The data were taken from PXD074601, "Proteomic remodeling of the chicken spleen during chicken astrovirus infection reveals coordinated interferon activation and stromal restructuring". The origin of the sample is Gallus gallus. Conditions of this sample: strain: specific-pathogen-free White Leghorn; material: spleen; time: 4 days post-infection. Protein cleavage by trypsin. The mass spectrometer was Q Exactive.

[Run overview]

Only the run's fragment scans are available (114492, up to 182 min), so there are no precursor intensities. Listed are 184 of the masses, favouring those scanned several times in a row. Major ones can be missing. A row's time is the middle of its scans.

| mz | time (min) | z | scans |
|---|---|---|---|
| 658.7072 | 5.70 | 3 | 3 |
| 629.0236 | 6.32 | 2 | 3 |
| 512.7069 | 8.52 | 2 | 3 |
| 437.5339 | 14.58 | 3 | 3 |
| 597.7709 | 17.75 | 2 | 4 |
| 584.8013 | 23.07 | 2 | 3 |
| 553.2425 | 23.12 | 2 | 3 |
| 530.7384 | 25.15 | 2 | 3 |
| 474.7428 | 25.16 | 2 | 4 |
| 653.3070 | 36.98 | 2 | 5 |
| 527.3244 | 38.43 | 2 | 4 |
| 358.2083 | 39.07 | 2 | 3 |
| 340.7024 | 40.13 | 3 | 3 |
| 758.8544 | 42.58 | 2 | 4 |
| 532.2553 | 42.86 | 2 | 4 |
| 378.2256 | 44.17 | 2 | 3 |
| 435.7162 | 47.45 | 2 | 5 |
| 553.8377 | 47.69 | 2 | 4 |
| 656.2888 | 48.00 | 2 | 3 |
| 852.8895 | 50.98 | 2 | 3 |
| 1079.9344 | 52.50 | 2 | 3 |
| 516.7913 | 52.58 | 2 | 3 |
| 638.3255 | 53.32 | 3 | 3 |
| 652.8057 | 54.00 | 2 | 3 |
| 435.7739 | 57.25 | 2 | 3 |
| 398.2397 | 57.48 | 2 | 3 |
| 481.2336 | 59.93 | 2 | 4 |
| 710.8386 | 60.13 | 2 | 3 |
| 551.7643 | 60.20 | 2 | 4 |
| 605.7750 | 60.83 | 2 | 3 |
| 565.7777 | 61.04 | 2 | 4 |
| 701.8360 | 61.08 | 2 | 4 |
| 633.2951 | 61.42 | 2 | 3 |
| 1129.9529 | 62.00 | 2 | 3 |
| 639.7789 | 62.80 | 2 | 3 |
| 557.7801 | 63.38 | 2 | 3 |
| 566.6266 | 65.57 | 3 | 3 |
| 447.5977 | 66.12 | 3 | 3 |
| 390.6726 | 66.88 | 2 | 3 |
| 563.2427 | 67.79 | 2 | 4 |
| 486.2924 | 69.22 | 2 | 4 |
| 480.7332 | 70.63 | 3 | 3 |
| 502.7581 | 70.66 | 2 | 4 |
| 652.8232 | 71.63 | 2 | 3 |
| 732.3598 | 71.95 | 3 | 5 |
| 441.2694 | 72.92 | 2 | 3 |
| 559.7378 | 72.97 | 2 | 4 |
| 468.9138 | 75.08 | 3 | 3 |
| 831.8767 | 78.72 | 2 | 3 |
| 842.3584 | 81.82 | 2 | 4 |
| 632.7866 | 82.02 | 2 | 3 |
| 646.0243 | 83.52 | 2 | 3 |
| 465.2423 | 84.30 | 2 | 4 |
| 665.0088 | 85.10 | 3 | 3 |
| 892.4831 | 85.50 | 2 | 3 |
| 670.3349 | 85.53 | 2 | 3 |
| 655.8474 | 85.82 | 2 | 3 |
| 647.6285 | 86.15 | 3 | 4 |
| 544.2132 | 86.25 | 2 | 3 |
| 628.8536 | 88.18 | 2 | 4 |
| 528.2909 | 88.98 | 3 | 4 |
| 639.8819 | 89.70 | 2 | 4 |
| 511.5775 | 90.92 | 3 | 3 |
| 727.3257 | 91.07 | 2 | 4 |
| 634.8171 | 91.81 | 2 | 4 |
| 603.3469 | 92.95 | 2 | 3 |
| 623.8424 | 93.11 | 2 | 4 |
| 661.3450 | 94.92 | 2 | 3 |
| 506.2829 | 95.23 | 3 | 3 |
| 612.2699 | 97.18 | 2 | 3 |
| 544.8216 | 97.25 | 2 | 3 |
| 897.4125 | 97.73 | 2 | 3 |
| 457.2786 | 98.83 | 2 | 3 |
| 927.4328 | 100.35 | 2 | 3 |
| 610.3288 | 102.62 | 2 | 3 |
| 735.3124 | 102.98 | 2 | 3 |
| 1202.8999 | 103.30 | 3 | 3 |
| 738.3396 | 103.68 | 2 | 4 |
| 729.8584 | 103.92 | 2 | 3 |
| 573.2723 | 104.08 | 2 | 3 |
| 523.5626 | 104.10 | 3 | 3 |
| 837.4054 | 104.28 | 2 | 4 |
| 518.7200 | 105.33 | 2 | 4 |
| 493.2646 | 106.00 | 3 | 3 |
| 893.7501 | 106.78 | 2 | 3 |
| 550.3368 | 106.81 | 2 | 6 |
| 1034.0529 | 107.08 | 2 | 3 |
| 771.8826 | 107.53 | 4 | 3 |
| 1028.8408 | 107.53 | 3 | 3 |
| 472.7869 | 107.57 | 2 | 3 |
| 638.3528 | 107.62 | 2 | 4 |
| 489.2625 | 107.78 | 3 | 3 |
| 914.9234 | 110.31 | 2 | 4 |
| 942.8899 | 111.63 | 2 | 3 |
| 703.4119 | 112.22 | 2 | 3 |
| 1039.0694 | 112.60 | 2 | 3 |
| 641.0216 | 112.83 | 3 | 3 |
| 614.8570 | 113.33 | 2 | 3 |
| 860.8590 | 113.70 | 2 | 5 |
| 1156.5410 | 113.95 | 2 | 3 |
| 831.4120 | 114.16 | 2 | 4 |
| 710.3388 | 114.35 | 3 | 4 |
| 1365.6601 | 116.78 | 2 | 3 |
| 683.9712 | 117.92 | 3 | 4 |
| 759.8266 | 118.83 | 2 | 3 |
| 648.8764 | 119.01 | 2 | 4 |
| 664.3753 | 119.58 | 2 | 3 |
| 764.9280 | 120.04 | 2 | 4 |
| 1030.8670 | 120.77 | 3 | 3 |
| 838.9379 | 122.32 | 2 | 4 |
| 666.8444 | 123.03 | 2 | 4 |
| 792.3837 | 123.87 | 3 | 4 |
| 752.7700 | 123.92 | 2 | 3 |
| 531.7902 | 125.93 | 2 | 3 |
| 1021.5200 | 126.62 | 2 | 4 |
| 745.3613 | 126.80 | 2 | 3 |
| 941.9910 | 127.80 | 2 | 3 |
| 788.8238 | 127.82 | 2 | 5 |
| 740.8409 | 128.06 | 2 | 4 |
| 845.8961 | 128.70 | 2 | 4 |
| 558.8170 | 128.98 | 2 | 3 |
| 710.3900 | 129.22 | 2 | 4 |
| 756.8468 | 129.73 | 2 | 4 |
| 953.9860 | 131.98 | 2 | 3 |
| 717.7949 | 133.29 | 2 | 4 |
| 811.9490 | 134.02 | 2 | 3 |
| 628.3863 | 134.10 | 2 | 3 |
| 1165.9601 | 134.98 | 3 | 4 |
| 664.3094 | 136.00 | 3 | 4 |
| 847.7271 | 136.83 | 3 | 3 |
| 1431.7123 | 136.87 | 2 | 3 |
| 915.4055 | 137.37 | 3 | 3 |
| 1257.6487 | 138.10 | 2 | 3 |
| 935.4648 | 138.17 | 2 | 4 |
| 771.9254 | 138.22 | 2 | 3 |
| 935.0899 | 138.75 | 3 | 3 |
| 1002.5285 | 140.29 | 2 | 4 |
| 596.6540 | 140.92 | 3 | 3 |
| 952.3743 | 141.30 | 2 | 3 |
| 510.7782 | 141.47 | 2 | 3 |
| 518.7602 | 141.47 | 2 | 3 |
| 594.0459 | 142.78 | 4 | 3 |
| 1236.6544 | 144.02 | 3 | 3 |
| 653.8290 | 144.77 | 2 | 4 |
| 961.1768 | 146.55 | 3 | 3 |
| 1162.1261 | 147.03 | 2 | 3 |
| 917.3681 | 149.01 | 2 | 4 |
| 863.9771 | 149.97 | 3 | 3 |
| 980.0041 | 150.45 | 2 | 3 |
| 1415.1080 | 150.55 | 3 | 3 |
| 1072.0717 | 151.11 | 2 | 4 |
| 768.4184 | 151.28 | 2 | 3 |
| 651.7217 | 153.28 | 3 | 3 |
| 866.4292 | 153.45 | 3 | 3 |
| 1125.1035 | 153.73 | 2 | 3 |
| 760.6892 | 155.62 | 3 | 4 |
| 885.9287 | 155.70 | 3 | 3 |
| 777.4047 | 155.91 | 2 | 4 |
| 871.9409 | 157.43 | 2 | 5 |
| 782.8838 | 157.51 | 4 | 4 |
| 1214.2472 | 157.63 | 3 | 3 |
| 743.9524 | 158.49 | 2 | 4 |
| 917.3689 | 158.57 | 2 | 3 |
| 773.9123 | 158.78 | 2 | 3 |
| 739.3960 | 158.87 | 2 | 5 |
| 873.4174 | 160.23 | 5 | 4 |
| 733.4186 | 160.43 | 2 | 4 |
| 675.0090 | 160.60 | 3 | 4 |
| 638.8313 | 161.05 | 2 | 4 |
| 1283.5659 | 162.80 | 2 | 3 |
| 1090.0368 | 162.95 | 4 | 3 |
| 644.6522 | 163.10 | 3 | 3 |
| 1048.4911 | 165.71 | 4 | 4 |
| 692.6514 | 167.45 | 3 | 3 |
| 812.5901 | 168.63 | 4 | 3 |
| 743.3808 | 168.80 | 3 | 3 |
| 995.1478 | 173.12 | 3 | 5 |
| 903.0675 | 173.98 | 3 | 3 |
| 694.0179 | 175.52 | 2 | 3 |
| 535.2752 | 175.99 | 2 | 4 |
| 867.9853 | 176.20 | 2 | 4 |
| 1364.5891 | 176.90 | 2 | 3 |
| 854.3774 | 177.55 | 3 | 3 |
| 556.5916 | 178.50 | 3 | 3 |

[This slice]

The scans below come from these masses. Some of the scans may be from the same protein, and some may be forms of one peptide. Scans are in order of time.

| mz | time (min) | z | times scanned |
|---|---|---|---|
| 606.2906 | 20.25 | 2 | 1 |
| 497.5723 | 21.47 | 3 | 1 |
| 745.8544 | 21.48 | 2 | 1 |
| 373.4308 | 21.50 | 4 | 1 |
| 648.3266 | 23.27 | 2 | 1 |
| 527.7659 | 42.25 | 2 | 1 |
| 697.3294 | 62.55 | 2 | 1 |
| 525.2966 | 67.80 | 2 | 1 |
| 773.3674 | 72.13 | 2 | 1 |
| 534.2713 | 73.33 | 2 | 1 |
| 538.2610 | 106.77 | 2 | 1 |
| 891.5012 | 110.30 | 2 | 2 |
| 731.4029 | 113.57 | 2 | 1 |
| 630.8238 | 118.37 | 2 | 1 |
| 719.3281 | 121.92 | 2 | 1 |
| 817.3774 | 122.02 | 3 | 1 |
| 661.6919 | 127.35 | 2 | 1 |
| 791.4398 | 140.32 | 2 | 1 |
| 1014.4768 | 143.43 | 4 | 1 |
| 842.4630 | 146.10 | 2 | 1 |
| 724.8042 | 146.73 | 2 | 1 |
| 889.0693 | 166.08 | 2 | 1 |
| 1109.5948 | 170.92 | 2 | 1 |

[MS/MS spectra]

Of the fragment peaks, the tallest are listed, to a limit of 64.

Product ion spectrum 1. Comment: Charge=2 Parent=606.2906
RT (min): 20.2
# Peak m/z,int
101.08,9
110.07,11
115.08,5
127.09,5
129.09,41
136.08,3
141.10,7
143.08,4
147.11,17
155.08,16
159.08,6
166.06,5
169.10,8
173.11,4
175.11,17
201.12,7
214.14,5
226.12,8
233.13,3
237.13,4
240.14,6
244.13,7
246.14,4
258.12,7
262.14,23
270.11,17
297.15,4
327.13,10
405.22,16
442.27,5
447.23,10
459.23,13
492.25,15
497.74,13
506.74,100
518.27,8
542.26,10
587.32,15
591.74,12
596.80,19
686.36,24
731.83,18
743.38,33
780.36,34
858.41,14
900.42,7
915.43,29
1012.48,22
Annotated peaks:
mz,ion
447.23,y4
518.27,y5
686.36,y7
743.38,y8
858.41,y9
915.43,y10
1012.48,y11
506.74,y11²⁺
542.26,y12²⁺
497.74,y11-H2O²⁺
270.11,int(PGD)
327.13,int(PGDG)
Proposed peptide: GAAPGDGPAASNAR (99%)

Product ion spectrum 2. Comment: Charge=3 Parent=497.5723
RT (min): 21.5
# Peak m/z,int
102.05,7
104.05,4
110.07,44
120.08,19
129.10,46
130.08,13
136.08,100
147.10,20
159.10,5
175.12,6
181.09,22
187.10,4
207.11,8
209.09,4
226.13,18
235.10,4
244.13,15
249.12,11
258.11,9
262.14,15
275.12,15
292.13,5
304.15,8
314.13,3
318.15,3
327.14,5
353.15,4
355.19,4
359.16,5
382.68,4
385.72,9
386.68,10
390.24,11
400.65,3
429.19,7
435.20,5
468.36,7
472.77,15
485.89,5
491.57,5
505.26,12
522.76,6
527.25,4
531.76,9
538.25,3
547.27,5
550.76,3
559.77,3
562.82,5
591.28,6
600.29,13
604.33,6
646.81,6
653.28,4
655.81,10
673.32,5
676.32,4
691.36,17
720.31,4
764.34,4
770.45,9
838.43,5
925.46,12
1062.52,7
Annotated peaks:
mz,ion
262.14,y2
390.24,y3
505.26,y4
604.33,y5
691.36,y6
838.43,y7
925.46,y8
1062.52,y9
531.76,y9²⁺
600.29,y10²⁺
292.13,b2
429.19,b3
653.28,b5
327.14,b5²⁺
129.10,y1-H2O
130.08,y1-NH3
522.76,y9-H2O²⁺
591.28,y10-H2O²⁺
655.81,y11-NH3²⁺
491.57,parent-H2O³⁺
359.16,int(DKD)
110.07,H immonium
120.08,F immonium
136.08,Y immonium
Proposed peptide: YQHHSFSVDKDK (99%)

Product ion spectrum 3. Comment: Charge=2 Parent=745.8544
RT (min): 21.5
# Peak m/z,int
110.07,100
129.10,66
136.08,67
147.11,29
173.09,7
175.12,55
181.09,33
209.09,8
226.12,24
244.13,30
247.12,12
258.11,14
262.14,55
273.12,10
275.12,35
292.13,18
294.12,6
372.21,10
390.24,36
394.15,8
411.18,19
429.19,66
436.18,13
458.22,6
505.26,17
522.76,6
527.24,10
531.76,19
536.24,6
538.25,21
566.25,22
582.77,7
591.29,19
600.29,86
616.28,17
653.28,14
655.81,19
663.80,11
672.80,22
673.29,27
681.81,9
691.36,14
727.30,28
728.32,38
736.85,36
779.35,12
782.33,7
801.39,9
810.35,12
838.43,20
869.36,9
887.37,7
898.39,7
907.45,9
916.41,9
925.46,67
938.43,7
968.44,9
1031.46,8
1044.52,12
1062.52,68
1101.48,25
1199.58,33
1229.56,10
Same neutral mass as scan 2, in a different charge state and at about the same time. The peaks in common include scan 2's y3, y4, y6, y7, y8, y9, y9²⁺ and y10²⁺.
Annotated peaks:
mz,ion
147.11,y1
262.14,y2
390.24,y3
505.26,y4
691.36,y6
838.43,y7
925.46,y8
1062.52,y9
531.76,y9²⁺
1199.58,y10
600.29,y10²⁺
292.13,b2
429.19,b3
566.25,b4
653.28,b5
887.37,b7
1101.48,b9
1229.56,b10
672.80,b11²⁺
129.10,y1-H2O
244.13,y2-H2O
907.45,y8-H2O
1044.52,y9-H2O
522.76,y9-H2O²⁺
591.29,y10-H2O²⁺
655.81,y11-NH3²⁺
411.18,b3-H2O
782.33,b6-H2O
869.36,b7-H2O
968.44,b8-H2O
663.80,b11-H2O²⁺
538.25,a4
736.85,parent-H2O²⁺
110.07,H immonium
136.08,Y immonium
Proposed peptide: YQHHSFSVDKDK (99%)

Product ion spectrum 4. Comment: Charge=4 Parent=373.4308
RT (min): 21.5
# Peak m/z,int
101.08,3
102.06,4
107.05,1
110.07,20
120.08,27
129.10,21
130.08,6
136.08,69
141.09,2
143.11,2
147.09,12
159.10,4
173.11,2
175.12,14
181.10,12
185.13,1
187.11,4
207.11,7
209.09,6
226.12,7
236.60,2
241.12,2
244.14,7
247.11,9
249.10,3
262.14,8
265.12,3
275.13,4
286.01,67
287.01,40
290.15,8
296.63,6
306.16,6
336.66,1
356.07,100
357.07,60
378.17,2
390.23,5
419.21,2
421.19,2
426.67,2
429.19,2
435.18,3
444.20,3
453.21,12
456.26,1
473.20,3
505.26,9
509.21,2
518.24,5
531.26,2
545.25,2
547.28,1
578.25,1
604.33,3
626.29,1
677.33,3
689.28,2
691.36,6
Same neutral mass as scan 3, in a different charge state and at about the same time. Shared peaks include scan 3's b3, y2, y3, y4 and y6.
Annotated peaks:
mz,ion
262.14,y2
390.23,y3
505.26,y4
604.33,y5
691.36,y6
429.19,b3
444.20,b7²⁺
187.11,y3-NH3²⁺
435.18,b7-H2O²⁺
110.07,H immonium
120.08,F immonium
136.08,Y immonium
Proposed peptide: YQHHSFSVDKDK (99%)

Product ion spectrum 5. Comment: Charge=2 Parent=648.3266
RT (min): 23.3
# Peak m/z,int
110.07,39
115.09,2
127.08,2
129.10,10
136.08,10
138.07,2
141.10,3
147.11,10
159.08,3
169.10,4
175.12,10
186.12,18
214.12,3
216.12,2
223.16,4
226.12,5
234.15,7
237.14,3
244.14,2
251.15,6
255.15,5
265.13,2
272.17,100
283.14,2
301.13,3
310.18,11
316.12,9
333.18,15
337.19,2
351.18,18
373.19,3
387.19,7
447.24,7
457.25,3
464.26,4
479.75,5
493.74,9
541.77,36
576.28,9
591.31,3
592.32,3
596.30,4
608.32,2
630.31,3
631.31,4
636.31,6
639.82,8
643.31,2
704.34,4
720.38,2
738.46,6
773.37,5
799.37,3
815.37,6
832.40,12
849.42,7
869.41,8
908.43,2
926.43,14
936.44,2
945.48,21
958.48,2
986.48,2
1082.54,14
Annotated peaks:
mz,ion
310.18,y2
447.24,y3
576.28,y4
704.34,y5
832.40,y6
945.48,y7
1082.54,y8
541.77,y8²⁺
591.31,y9²⁺
214.12,b2
351.18,b3
464.26,b4
592.32,b5
720.38,b6
849.42,b7
986.48,b8
493.74,b8²⁺
815.37,y6-NH3
186.12,a2
958.48,a8
639.82,parent-NH3²⁺
223.16,int(HL-CO)
237.14,int(VH)
251.15,int(HL)
301.13,int(HY)
110.07,H immonium
136.08,Y immonium
Proposed peptide: NVHLQQEHYK (99%)

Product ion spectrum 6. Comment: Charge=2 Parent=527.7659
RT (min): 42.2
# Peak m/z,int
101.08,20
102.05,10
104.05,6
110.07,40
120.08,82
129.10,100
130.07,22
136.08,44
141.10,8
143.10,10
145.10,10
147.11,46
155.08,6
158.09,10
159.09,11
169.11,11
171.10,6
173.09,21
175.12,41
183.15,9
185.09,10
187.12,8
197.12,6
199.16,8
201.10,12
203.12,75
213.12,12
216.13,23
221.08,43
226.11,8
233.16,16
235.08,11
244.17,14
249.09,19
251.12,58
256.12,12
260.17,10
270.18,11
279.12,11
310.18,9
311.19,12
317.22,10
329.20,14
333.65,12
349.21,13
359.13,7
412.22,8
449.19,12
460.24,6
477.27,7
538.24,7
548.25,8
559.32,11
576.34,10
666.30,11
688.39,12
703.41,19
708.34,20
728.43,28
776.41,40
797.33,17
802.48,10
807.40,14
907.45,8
Annotated peaks:
mz,ion
147.11,y1
349.21,y3
477.27,y4
576.34,y5
776.41,y7
907.45,y8
279.12,b2
129.10,y1-H2O
460.24,y4-NH3
251.12,a2
104.05,M immonium
120.08,F immonium
Proposed peptide: FMAEVQTTK (99%)

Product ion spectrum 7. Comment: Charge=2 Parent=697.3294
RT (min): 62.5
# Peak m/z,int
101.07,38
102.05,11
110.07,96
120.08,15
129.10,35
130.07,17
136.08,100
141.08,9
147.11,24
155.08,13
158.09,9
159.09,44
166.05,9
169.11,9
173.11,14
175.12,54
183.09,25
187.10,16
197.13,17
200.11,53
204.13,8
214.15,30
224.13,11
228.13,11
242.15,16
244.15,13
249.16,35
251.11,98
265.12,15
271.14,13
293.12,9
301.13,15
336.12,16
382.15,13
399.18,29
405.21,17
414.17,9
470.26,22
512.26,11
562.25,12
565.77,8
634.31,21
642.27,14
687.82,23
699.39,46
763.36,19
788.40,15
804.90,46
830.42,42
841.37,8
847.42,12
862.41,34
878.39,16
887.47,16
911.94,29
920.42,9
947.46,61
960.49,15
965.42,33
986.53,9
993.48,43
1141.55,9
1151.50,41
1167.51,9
Annotated peaks:
mz,ion
175.12,y1
634.31,y6
763.36,y7
878.39,y8
965.42,y9
1151.50,y10
242.15,b2
158.09,y1-NH3
214.15,a2
687.82,parent-H2O²⁺
159.09,W immonium
Proposed peptide: QLWSDEGSVSER via the M+1 peak (90%)

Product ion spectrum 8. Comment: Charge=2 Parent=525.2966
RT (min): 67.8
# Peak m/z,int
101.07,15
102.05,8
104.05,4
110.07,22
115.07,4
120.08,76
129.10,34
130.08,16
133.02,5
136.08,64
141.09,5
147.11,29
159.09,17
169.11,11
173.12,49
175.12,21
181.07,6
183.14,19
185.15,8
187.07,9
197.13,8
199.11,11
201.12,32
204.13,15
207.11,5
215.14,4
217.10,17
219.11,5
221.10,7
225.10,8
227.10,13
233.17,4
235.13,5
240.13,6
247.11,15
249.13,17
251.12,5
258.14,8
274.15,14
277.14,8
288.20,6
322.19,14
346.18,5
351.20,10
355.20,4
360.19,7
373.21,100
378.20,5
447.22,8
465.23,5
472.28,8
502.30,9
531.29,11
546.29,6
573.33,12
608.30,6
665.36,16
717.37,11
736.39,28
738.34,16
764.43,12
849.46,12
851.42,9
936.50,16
Annotated peaks:
mz,ion
147.11,y1
373.21,y3
472.28,y4
573.33,y5
736.39,y6
849.46,y7
936.50,y8
201.12,b2
130.08,y1-NH3
258.14,y2-H2O
355.20,y3-H2O
360.19,int(IYT-H2O)
378.20,int(IYT)
465.23,int(SIYT)
136.08,Y immonium
Proposed peptide: ISIYTVPEK (99%)

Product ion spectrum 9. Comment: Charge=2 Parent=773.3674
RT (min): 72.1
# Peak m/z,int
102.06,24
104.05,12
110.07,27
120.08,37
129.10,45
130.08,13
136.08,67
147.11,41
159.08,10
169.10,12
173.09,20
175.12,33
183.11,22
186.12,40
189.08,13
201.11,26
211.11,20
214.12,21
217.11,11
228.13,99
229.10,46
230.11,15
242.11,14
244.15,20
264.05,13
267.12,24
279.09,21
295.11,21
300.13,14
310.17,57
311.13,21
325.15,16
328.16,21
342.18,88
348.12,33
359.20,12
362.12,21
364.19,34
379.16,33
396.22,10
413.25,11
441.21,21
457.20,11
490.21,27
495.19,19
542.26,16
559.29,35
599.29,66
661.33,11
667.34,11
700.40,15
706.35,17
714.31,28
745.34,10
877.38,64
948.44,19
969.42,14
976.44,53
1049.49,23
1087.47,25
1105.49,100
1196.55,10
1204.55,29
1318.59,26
Annotated peaks:
mz,ion
147.11,y1
310.17,y2
441.21,y3
542.26,y4
599.29,y5
714.31,y6
877.38,y7
976.44,y8
1105.49,y9
1204.55,y10
1318.59,y11
228.13,b2
342.18,b3
129.10,y1-H2O
1087.47,y9-H2O
211.11,b2-NH3
325.15,b3-NH3
214.12,int(NV)
267.12,int(MY-CO)
279.09,int(YD)
295.11,int(MY)
328.16,int(NNV)
457.20,int(NNVE)
102.06,E immonium
104.05,M immonium
136.08,Y immonium
Proposed peptide: INNVEVYDGTMYK (99%)

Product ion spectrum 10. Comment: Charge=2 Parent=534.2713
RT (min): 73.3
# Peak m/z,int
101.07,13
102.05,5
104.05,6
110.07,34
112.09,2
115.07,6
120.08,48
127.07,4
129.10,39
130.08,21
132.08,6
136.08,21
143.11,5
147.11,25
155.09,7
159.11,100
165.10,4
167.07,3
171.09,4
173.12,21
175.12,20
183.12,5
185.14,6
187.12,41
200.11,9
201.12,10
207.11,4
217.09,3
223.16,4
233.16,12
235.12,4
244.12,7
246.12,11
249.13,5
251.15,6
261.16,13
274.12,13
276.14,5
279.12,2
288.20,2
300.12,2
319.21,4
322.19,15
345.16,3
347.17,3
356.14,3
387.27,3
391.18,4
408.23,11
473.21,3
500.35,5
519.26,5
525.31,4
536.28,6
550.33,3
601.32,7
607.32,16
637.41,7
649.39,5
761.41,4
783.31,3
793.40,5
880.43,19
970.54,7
Annotated peaks:
mz,ion
147.11,y1
261.16,y2
408.23,y3
536.28,y4
607.32,y5
793.40,y6
880.43,y7
519.26,y4-NH3
345.16,int(SWA)
347.17,int(AQF)
473.21,int(SWAQ)
120.08,F immonium
Proposed peptide: SVSWAQFNK via the M+1 peak (99%)

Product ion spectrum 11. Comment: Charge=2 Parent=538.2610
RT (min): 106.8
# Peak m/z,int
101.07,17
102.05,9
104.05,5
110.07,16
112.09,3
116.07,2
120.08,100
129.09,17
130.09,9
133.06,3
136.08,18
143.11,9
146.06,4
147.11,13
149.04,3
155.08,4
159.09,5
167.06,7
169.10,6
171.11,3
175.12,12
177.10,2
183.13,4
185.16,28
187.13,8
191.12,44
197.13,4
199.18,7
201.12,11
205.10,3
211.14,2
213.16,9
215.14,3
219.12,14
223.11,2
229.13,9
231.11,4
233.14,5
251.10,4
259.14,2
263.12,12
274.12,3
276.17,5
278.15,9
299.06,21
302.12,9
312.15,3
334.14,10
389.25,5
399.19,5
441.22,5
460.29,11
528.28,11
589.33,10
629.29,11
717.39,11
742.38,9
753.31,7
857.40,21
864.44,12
Annotated peaks:
mz,ion
147.11,y1
278.15,y2
441.22,y3
629.29,y5
742.38,y6
857.40,y7
334.14,b3
130.09,y1-NH3
191.12,a2
197.13,int(LT-H2O)
215.14,int(LT)
223.11,int(SY-CO)
251.10,int(SY)
104.05,M immonium
120.08,F immonium
136.08,Y immonium
Proposed peptide: AFDLTSYMK (99%)

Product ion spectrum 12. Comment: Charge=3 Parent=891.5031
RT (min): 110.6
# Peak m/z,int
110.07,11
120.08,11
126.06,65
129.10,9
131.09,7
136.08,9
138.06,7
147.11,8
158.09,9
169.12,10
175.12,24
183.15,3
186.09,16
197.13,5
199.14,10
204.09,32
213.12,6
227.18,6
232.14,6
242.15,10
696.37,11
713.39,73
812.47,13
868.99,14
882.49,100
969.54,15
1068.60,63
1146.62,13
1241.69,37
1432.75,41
Annotated peaks: -
Proposed peptide: not identified

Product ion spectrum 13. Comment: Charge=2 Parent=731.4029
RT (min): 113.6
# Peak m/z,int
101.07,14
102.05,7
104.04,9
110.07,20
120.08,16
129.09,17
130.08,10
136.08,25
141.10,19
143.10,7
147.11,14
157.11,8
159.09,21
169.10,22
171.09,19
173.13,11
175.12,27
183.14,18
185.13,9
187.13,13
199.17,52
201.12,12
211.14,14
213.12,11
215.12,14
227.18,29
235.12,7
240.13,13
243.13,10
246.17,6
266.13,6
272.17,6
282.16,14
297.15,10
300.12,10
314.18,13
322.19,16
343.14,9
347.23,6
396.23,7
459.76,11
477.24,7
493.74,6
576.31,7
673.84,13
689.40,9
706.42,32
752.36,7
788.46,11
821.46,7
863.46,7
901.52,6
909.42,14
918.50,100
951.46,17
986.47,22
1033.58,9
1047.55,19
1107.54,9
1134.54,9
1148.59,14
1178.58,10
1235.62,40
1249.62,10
Annotated peaks:
mz,ion
175.12,y1
706.42,y6
821.46,y7
918.50,y8
459.76,y8²⁺
1047.55,y9
1148.59,y10
1235.62,y11
227.18,b2
689.40,y6-NH3
120.08,F immonium
Proposed peptide: LLSTEPDGTFLLR (99%)

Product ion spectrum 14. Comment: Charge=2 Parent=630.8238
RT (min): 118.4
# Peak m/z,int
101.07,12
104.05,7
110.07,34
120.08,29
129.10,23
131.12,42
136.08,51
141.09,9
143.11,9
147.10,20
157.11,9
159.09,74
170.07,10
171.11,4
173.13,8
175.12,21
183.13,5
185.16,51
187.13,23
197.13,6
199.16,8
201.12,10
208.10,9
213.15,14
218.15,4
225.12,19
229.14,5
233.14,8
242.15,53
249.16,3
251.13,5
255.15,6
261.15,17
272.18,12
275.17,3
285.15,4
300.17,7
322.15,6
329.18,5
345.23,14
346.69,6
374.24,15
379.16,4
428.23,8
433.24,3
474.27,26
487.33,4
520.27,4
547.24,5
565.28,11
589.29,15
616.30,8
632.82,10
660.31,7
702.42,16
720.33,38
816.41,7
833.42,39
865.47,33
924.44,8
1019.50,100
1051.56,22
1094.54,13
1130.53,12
Annotated peaks:
mz,ion
175.12,y1
345.23,y3
474.27,y4
589.29,y5
720.33,y6
833.42,y7
1019.50,y8
242.15,b2
428.23,b3
1130.53,y9-NH3
565.28,y9-H2O²⁺
272.18,int(WL-CO)
300.17,int(WL)
101.07,Q immonium
104.05,M immonium
159.09,W immonium
Proposed peptide: LQWLMDEGLR (99%)
Likely interfering peptide: YPSLSLHGIEGAFSASGAK (3+, m/z 631.32): y2 218.15, y3 275.17, y5 433.24, y6 520.27, y10 924.44, y12 1094.54

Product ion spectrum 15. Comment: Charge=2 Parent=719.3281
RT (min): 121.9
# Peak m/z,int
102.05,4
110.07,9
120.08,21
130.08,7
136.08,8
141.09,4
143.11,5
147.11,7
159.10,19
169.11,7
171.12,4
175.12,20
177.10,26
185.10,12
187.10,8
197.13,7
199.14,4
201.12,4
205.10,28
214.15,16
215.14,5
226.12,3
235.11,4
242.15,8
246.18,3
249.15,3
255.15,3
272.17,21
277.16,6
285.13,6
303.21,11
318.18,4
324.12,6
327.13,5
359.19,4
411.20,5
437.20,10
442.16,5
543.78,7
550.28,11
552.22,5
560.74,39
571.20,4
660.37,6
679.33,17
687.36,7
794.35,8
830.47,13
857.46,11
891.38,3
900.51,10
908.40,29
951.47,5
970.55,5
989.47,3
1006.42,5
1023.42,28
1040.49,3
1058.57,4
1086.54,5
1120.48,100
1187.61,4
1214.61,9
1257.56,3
Annotated peaks:
mz,ion
175.12,y1
324.12,y2
437.20,y3
550.28,y4
679.33,y5
794.35,y6
908.40,y7
1023.42,y8
1120.48,y9
560.74,y9²⁺
205.10,b2
318.18,b3
891.38,y7-NH3
177.10,a2
327.13,int(PDN)
442.16,int(PDND)
571.20,int(PDNDE)
102.05,E immonium
120.08,F immonium
Proposed peptide: GFIPDNDEILC(mmts)R (99%)

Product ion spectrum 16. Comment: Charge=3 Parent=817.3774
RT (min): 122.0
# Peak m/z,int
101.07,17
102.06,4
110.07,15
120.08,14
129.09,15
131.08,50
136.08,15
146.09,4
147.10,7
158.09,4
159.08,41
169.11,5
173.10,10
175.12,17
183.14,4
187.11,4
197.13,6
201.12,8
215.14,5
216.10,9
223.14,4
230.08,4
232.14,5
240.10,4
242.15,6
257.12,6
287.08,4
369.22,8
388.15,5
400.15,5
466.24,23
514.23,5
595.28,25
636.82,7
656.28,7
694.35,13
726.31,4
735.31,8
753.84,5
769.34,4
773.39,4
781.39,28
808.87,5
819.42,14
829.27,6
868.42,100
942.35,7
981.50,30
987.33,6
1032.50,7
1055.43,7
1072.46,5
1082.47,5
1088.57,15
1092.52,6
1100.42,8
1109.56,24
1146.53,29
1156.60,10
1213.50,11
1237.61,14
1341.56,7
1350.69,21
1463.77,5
Annotated peaks:
mz,ion
466.24,y4
595.28,y5
694.35,y6
781.39,y7
868.42,y8
981.50,y9
1109.56,y10
1237.61,y11
1350.69,y12
1463.77,y13
1146.53,y21²⁺
159.08,b2
216.10,b3
388.15,b5
987.33,b10
1100.42,b11
1213.50,b12
1341.56,b13
735.31,b14²⁺
158.09,y1-NH3
1092.52,y10-NH3
726.31,b14-H2O²⁺
131.08,a2
187.11,int(SV)
230.08,int(GGD)
242.15,int(LQ)
257.12,int(QQ)
101.07,Q immonium
102.06,E immonium
110.07,H immonium
136.08,Y immonium
Proposed peptide: SAGGDGQQC(mmts)HILQQISSVEGAYR (99%)

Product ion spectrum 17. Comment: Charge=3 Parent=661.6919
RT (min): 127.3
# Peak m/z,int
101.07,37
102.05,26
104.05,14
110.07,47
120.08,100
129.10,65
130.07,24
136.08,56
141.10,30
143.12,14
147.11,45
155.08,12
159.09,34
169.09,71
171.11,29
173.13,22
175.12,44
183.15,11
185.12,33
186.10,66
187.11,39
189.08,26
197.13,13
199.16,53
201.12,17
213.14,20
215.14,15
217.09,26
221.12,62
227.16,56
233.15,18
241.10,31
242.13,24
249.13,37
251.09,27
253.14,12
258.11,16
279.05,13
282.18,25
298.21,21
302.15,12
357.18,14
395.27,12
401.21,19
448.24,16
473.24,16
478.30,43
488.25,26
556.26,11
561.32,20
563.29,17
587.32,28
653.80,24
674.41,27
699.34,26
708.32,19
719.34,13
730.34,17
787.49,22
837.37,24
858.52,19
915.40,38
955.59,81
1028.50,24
Annotated peaks:
mz,ion
147.11,y1
448.24,y4
561.32,y5
674.41,y6
787.49,y7
858.52,y8
955.59,y9
478.30,y9²⁺
217.09,b2
473.24,b5
699.34,b7
915.40,b9
1028.50,b10
189.08,a2
395.27,int(LPAL)
556.26,int(PESEL)
102.05,E immonium
Proposed peptide: SEGKAPESELPALLLEATK (99%)

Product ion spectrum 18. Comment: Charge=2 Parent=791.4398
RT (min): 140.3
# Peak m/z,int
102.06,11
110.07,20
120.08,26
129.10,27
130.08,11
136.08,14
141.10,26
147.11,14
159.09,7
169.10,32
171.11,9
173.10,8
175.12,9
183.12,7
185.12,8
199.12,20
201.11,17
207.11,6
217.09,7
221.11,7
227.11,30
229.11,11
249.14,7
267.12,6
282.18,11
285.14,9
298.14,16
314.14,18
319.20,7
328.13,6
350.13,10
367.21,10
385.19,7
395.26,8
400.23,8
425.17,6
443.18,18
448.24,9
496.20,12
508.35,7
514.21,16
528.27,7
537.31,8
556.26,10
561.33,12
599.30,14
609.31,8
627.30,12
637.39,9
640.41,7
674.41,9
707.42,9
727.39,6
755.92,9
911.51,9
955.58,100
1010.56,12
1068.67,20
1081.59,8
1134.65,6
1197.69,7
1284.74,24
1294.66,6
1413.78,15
Compared with scan 17, the neutral mass is about 401.19 Da lighter. Recurring here: scan 17's y1, y4, y5, y6 and y9. Moved by the same mass: that scan's b9 to 514.21 (b5 here).
Annotated peaks:
mz,ion
147.11,y1
319.20,y3
448.24,y4
561.33,y5
674.41,y6
955.58,y9
1068.67,y10
1197.69,y11
1284.74,y12
1413.78,y13
755.92,y14²⁺
169.10,b2
298.14,b3
514.21,b5
627.30,b6
1134.65,b11
496.20,b5-H2O
141.10,a2
599.30,a6
282.18,int(LPA)
395.26,int(LPAL)
443.18,int(PESE)
508.35,int(PALLL)
556.26,int(PESEL)
637.39,int(PALLLE)
102.06,E immonium
Proposed peptide: APESELPALLLEATK (99%)

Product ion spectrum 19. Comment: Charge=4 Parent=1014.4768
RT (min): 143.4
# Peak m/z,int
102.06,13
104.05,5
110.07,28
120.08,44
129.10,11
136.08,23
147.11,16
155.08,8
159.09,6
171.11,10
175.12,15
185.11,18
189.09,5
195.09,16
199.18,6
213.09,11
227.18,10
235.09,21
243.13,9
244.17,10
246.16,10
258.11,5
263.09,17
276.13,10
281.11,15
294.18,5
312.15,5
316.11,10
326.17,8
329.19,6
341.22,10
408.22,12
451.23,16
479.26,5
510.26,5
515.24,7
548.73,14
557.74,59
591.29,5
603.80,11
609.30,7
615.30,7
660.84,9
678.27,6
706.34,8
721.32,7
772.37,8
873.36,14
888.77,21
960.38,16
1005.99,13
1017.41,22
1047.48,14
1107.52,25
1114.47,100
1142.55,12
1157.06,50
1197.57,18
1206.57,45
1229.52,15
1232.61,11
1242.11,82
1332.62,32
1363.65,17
Annotated peaks:
mz,ion
147.11,y1
294.18,y2
408.22,y3
479.26,y4
873.36,y8
1017.41,y10
1114.47,y11
557.74,y11²⁺
243.13,b2
451.23,b4
609.30,b6
772.37,b7
1047.48,b10
1107.52,b21²⁺
1157.06,b22²⁺
1242.11,b24²⁺
129.10,y1-H2O
548.73,y11-H2O²⁺
591.29,b6-H2O
515.24,b10-H2O²⁺
1142.55,b11-H2O
615.30,b12-H2O²⁺
102.06,a1
155.08,int(PG)
189.09,int(ST)
110.07,H immonium
120.08,F immonium
136.08,Y immonium
Proposed peptide: ELAHSAYSSTLSESTGEIVHNVVALETNPGSGTC(mmts)SANFK via the M+1 peak (85%); alternatively another sequence or form (15%)

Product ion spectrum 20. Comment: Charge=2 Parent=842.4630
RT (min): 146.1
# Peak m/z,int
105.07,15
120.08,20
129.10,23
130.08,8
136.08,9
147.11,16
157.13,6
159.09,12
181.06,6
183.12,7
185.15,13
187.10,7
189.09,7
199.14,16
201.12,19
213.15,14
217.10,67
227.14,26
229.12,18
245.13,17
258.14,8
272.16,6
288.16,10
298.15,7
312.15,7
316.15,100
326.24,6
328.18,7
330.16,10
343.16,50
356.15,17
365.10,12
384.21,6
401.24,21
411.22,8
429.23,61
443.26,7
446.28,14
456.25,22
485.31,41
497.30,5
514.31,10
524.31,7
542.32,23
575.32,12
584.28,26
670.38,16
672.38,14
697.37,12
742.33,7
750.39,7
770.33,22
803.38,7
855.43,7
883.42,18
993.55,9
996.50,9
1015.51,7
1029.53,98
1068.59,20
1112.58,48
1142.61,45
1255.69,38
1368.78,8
Annotated peaks:
mz,ion
147.11,y1
446.28,y3
575.32,y4
1029.53,y8
1142.61,y9
1255.69,y10
1368.78,y11
316.15,b3
429.23,b4
542.32,b5
411.22,b4-H2O
524.31,b5-H2O
189.09,a2
288.16,a3
401.24,a4
356.15,int(PEE)
770.33,int(PEEVEW)
159.09,W immonium
Proposed peptide: TDVIILPEEVEWIK (99%)

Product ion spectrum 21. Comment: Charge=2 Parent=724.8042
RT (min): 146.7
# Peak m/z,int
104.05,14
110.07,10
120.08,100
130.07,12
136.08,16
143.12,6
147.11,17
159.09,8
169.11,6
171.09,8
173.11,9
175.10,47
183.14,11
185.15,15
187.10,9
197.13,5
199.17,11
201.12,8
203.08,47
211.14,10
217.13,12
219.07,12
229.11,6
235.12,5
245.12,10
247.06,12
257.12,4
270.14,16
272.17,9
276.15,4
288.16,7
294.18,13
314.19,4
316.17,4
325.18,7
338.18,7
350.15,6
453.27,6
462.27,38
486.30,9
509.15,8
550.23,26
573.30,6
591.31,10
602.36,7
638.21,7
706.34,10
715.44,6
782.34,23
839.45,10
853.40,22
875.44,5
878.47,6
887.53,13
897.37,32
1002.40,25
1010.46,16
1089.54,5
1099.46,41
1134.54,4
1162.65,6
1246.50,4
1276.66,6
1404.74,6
Annotated peaks:
mz,ion
294.18,y2
462.27,y4
591.31,y5
706.34,y6
853.40,y7
1002.40,y8
1099.46,y9
550.23,y9²⁺
203.08,b2
350.15,b3
573.30,y5-H2O
316.17,int(AFP)
509.15,int(PC(mmts)FD)
104.05,M immonium
120.08,F immonium
Proposed peptide: MAFPC(mmts)FDEPAFK (99%)

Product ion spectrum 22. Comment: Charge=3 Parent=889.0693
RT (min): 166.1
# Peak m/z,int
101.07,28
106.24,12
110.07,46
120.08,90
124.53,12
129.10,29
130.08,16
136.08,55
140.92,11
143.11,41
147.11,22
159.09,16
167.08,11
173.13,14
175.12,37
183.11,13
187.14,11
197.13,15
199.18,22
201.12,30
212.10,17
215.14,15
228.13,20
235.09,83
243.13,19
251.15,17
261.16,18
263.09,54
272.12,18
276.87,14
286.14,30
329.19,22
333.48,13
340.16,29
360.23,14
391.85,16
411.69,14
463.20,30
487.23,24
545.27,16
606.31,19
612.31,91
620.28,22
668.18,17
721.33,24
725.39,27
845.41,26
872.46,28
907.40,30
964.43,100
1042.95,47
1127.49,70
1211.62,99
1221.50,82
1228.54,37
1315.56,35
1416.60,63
Annotated peaks:
mz,ion
175.12,y1
329.19,y3
612.31,y6
725.39,y7
872.46,y8
1211.62,y11
606.31,y11²⁺
340.16,int(QNP)
463.20,int(PMSF)
487.23,int(PFQN)
101.07,Q immonium
120.08,F immonium
Proposed peptide: C(mmts)QDPFQNPMSFLPNQFLPGEGPR (90%)

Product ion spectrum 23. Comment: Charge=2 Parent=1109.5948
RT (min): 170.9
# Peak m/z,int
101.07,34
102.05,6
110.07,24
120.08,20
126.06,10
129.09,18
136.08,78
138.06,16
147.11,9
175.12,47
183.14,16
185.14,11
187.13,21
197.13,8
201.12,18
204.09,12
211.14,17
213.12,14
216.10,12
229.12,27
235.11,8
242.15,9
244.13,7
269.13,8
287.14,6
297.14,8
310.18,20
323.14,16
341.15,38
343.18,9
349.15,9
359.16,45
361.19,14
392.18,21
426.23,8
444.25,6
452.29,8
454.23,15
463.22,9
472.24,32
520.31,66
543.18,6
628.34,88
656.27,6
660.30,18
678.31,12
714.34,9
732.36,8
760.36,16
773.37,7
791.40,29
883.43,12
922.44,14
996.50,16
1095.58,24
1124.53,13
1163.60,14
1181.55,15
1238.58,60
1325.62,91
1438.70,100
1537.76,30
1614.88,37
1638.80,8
Annotated peaks:
mz,ion
147.11,y1
310.18,y2
520.31,y4
1163.60,y10
1614.88,y14
359.16,b3
472.24,b4
341.15,b3-H2O
454.23,b4-H2O
444.25,a4
452.29,int(PILQ)
101.07,Q immonium
136.08,Y immonium
Proposed peptide: ETQIMPILQGMNELVPIYK via the M+1 peak (80%); alternatively another sequence or form (20%)

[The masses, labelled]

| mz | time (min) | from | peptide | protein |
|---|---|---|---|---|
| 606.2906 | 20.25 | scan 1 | GAAPGDGPAASNAR | STAT6 |
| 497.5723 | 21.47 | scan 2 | YQHHSFSVDKDK | ERAP1 |
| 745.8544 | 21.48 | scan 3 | YQHHSFSVDKDK | ERAP1 |
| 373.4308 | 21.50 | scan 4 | YQHHSFSVDKDK | ERAP1 |
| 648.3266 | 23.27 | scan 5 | NVHLQQEHYK | ERAP1 |
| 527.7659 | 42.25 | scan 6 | FMAEVQTTK | STAT6 |
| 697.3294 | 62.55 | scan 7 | QLWSDEGSVSER via the M+1 peak | ERAP1 |
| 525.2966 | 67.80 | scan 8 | ISIYTVPEK | ERAP1 |
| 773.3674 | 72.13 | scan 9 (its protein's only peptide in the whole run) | INNVEVYDGTMYK | PTK7 (rests on one peptide) |
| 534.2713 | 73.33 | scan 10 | SVSWAQFNK via the M+1 peak | STAT6 |
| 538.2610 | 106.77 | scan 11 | AFDLTSYMK | ERAP1 |
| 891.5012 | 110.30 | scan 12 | unknown | - |
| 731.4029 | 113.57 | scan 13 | LLSTEPDGTFLLR | STAT6 |
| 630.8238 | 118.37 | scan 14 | LQWLMDEGLR | ERAP1 |
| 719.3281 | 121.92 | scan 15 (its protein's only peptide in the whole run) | GFIPDNDEILC(mmts)R | FHL3 (rests on one peptide) |
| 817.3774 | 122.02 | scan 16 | SAGGDGQQC(mmts)HILQQISSVEGAYR | STAT6 |
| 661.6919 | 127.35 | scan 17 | SEGKAPESELPALLLEATK | STAT6 |
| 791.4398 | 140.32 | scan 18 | APESELPALLLEATK | STAT6 |
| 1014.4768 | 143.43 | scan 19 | ELAHSAYSSTLSESTGEIVHNVVALETNPGSGTC(mmts)SANFK via the M+1 peak | STAT6 |
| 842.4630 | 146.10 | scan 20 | TDVIILPEEVEWIK | ERAP1 |
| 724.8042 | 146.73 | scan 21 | MAFPC(mmts)FDEPAFK | ERAP1 |
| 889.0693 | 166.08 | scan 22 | C(mmts)QDPFQNPMSFLPNQFLPGEGPR | STAT6 |
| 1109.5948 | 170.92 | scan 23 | ETQIMPILQGMNELVPIYK via the M+1 peak (uncertain) | ERAP1, if the peptide is right |

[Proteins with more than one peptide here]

- Scans 1, 6, 10, 13, 16, 17, 18, 19 and 22: 9 peptides of Signal transducer and activator of transcription (STAT6, A0A8V1A4W2). These scans cover residues 202-224, 286-299, 305-323, 458-496, 594-602, 631-639, 685-697 and 881-903 of its 1002 residues.
- Scans 2, 3, 4, 5, 7, 8, 11, 14, 20 and 21: 8 peptides of Aminopeptidase (ERAP1, A0A1L1RVF4). These scans cover residues 174-185, 252-260, 530-539, 577-590, 648-656, 705-716, 780-791 and 805-814 of its 929 residues. Scan 23 may belong here too.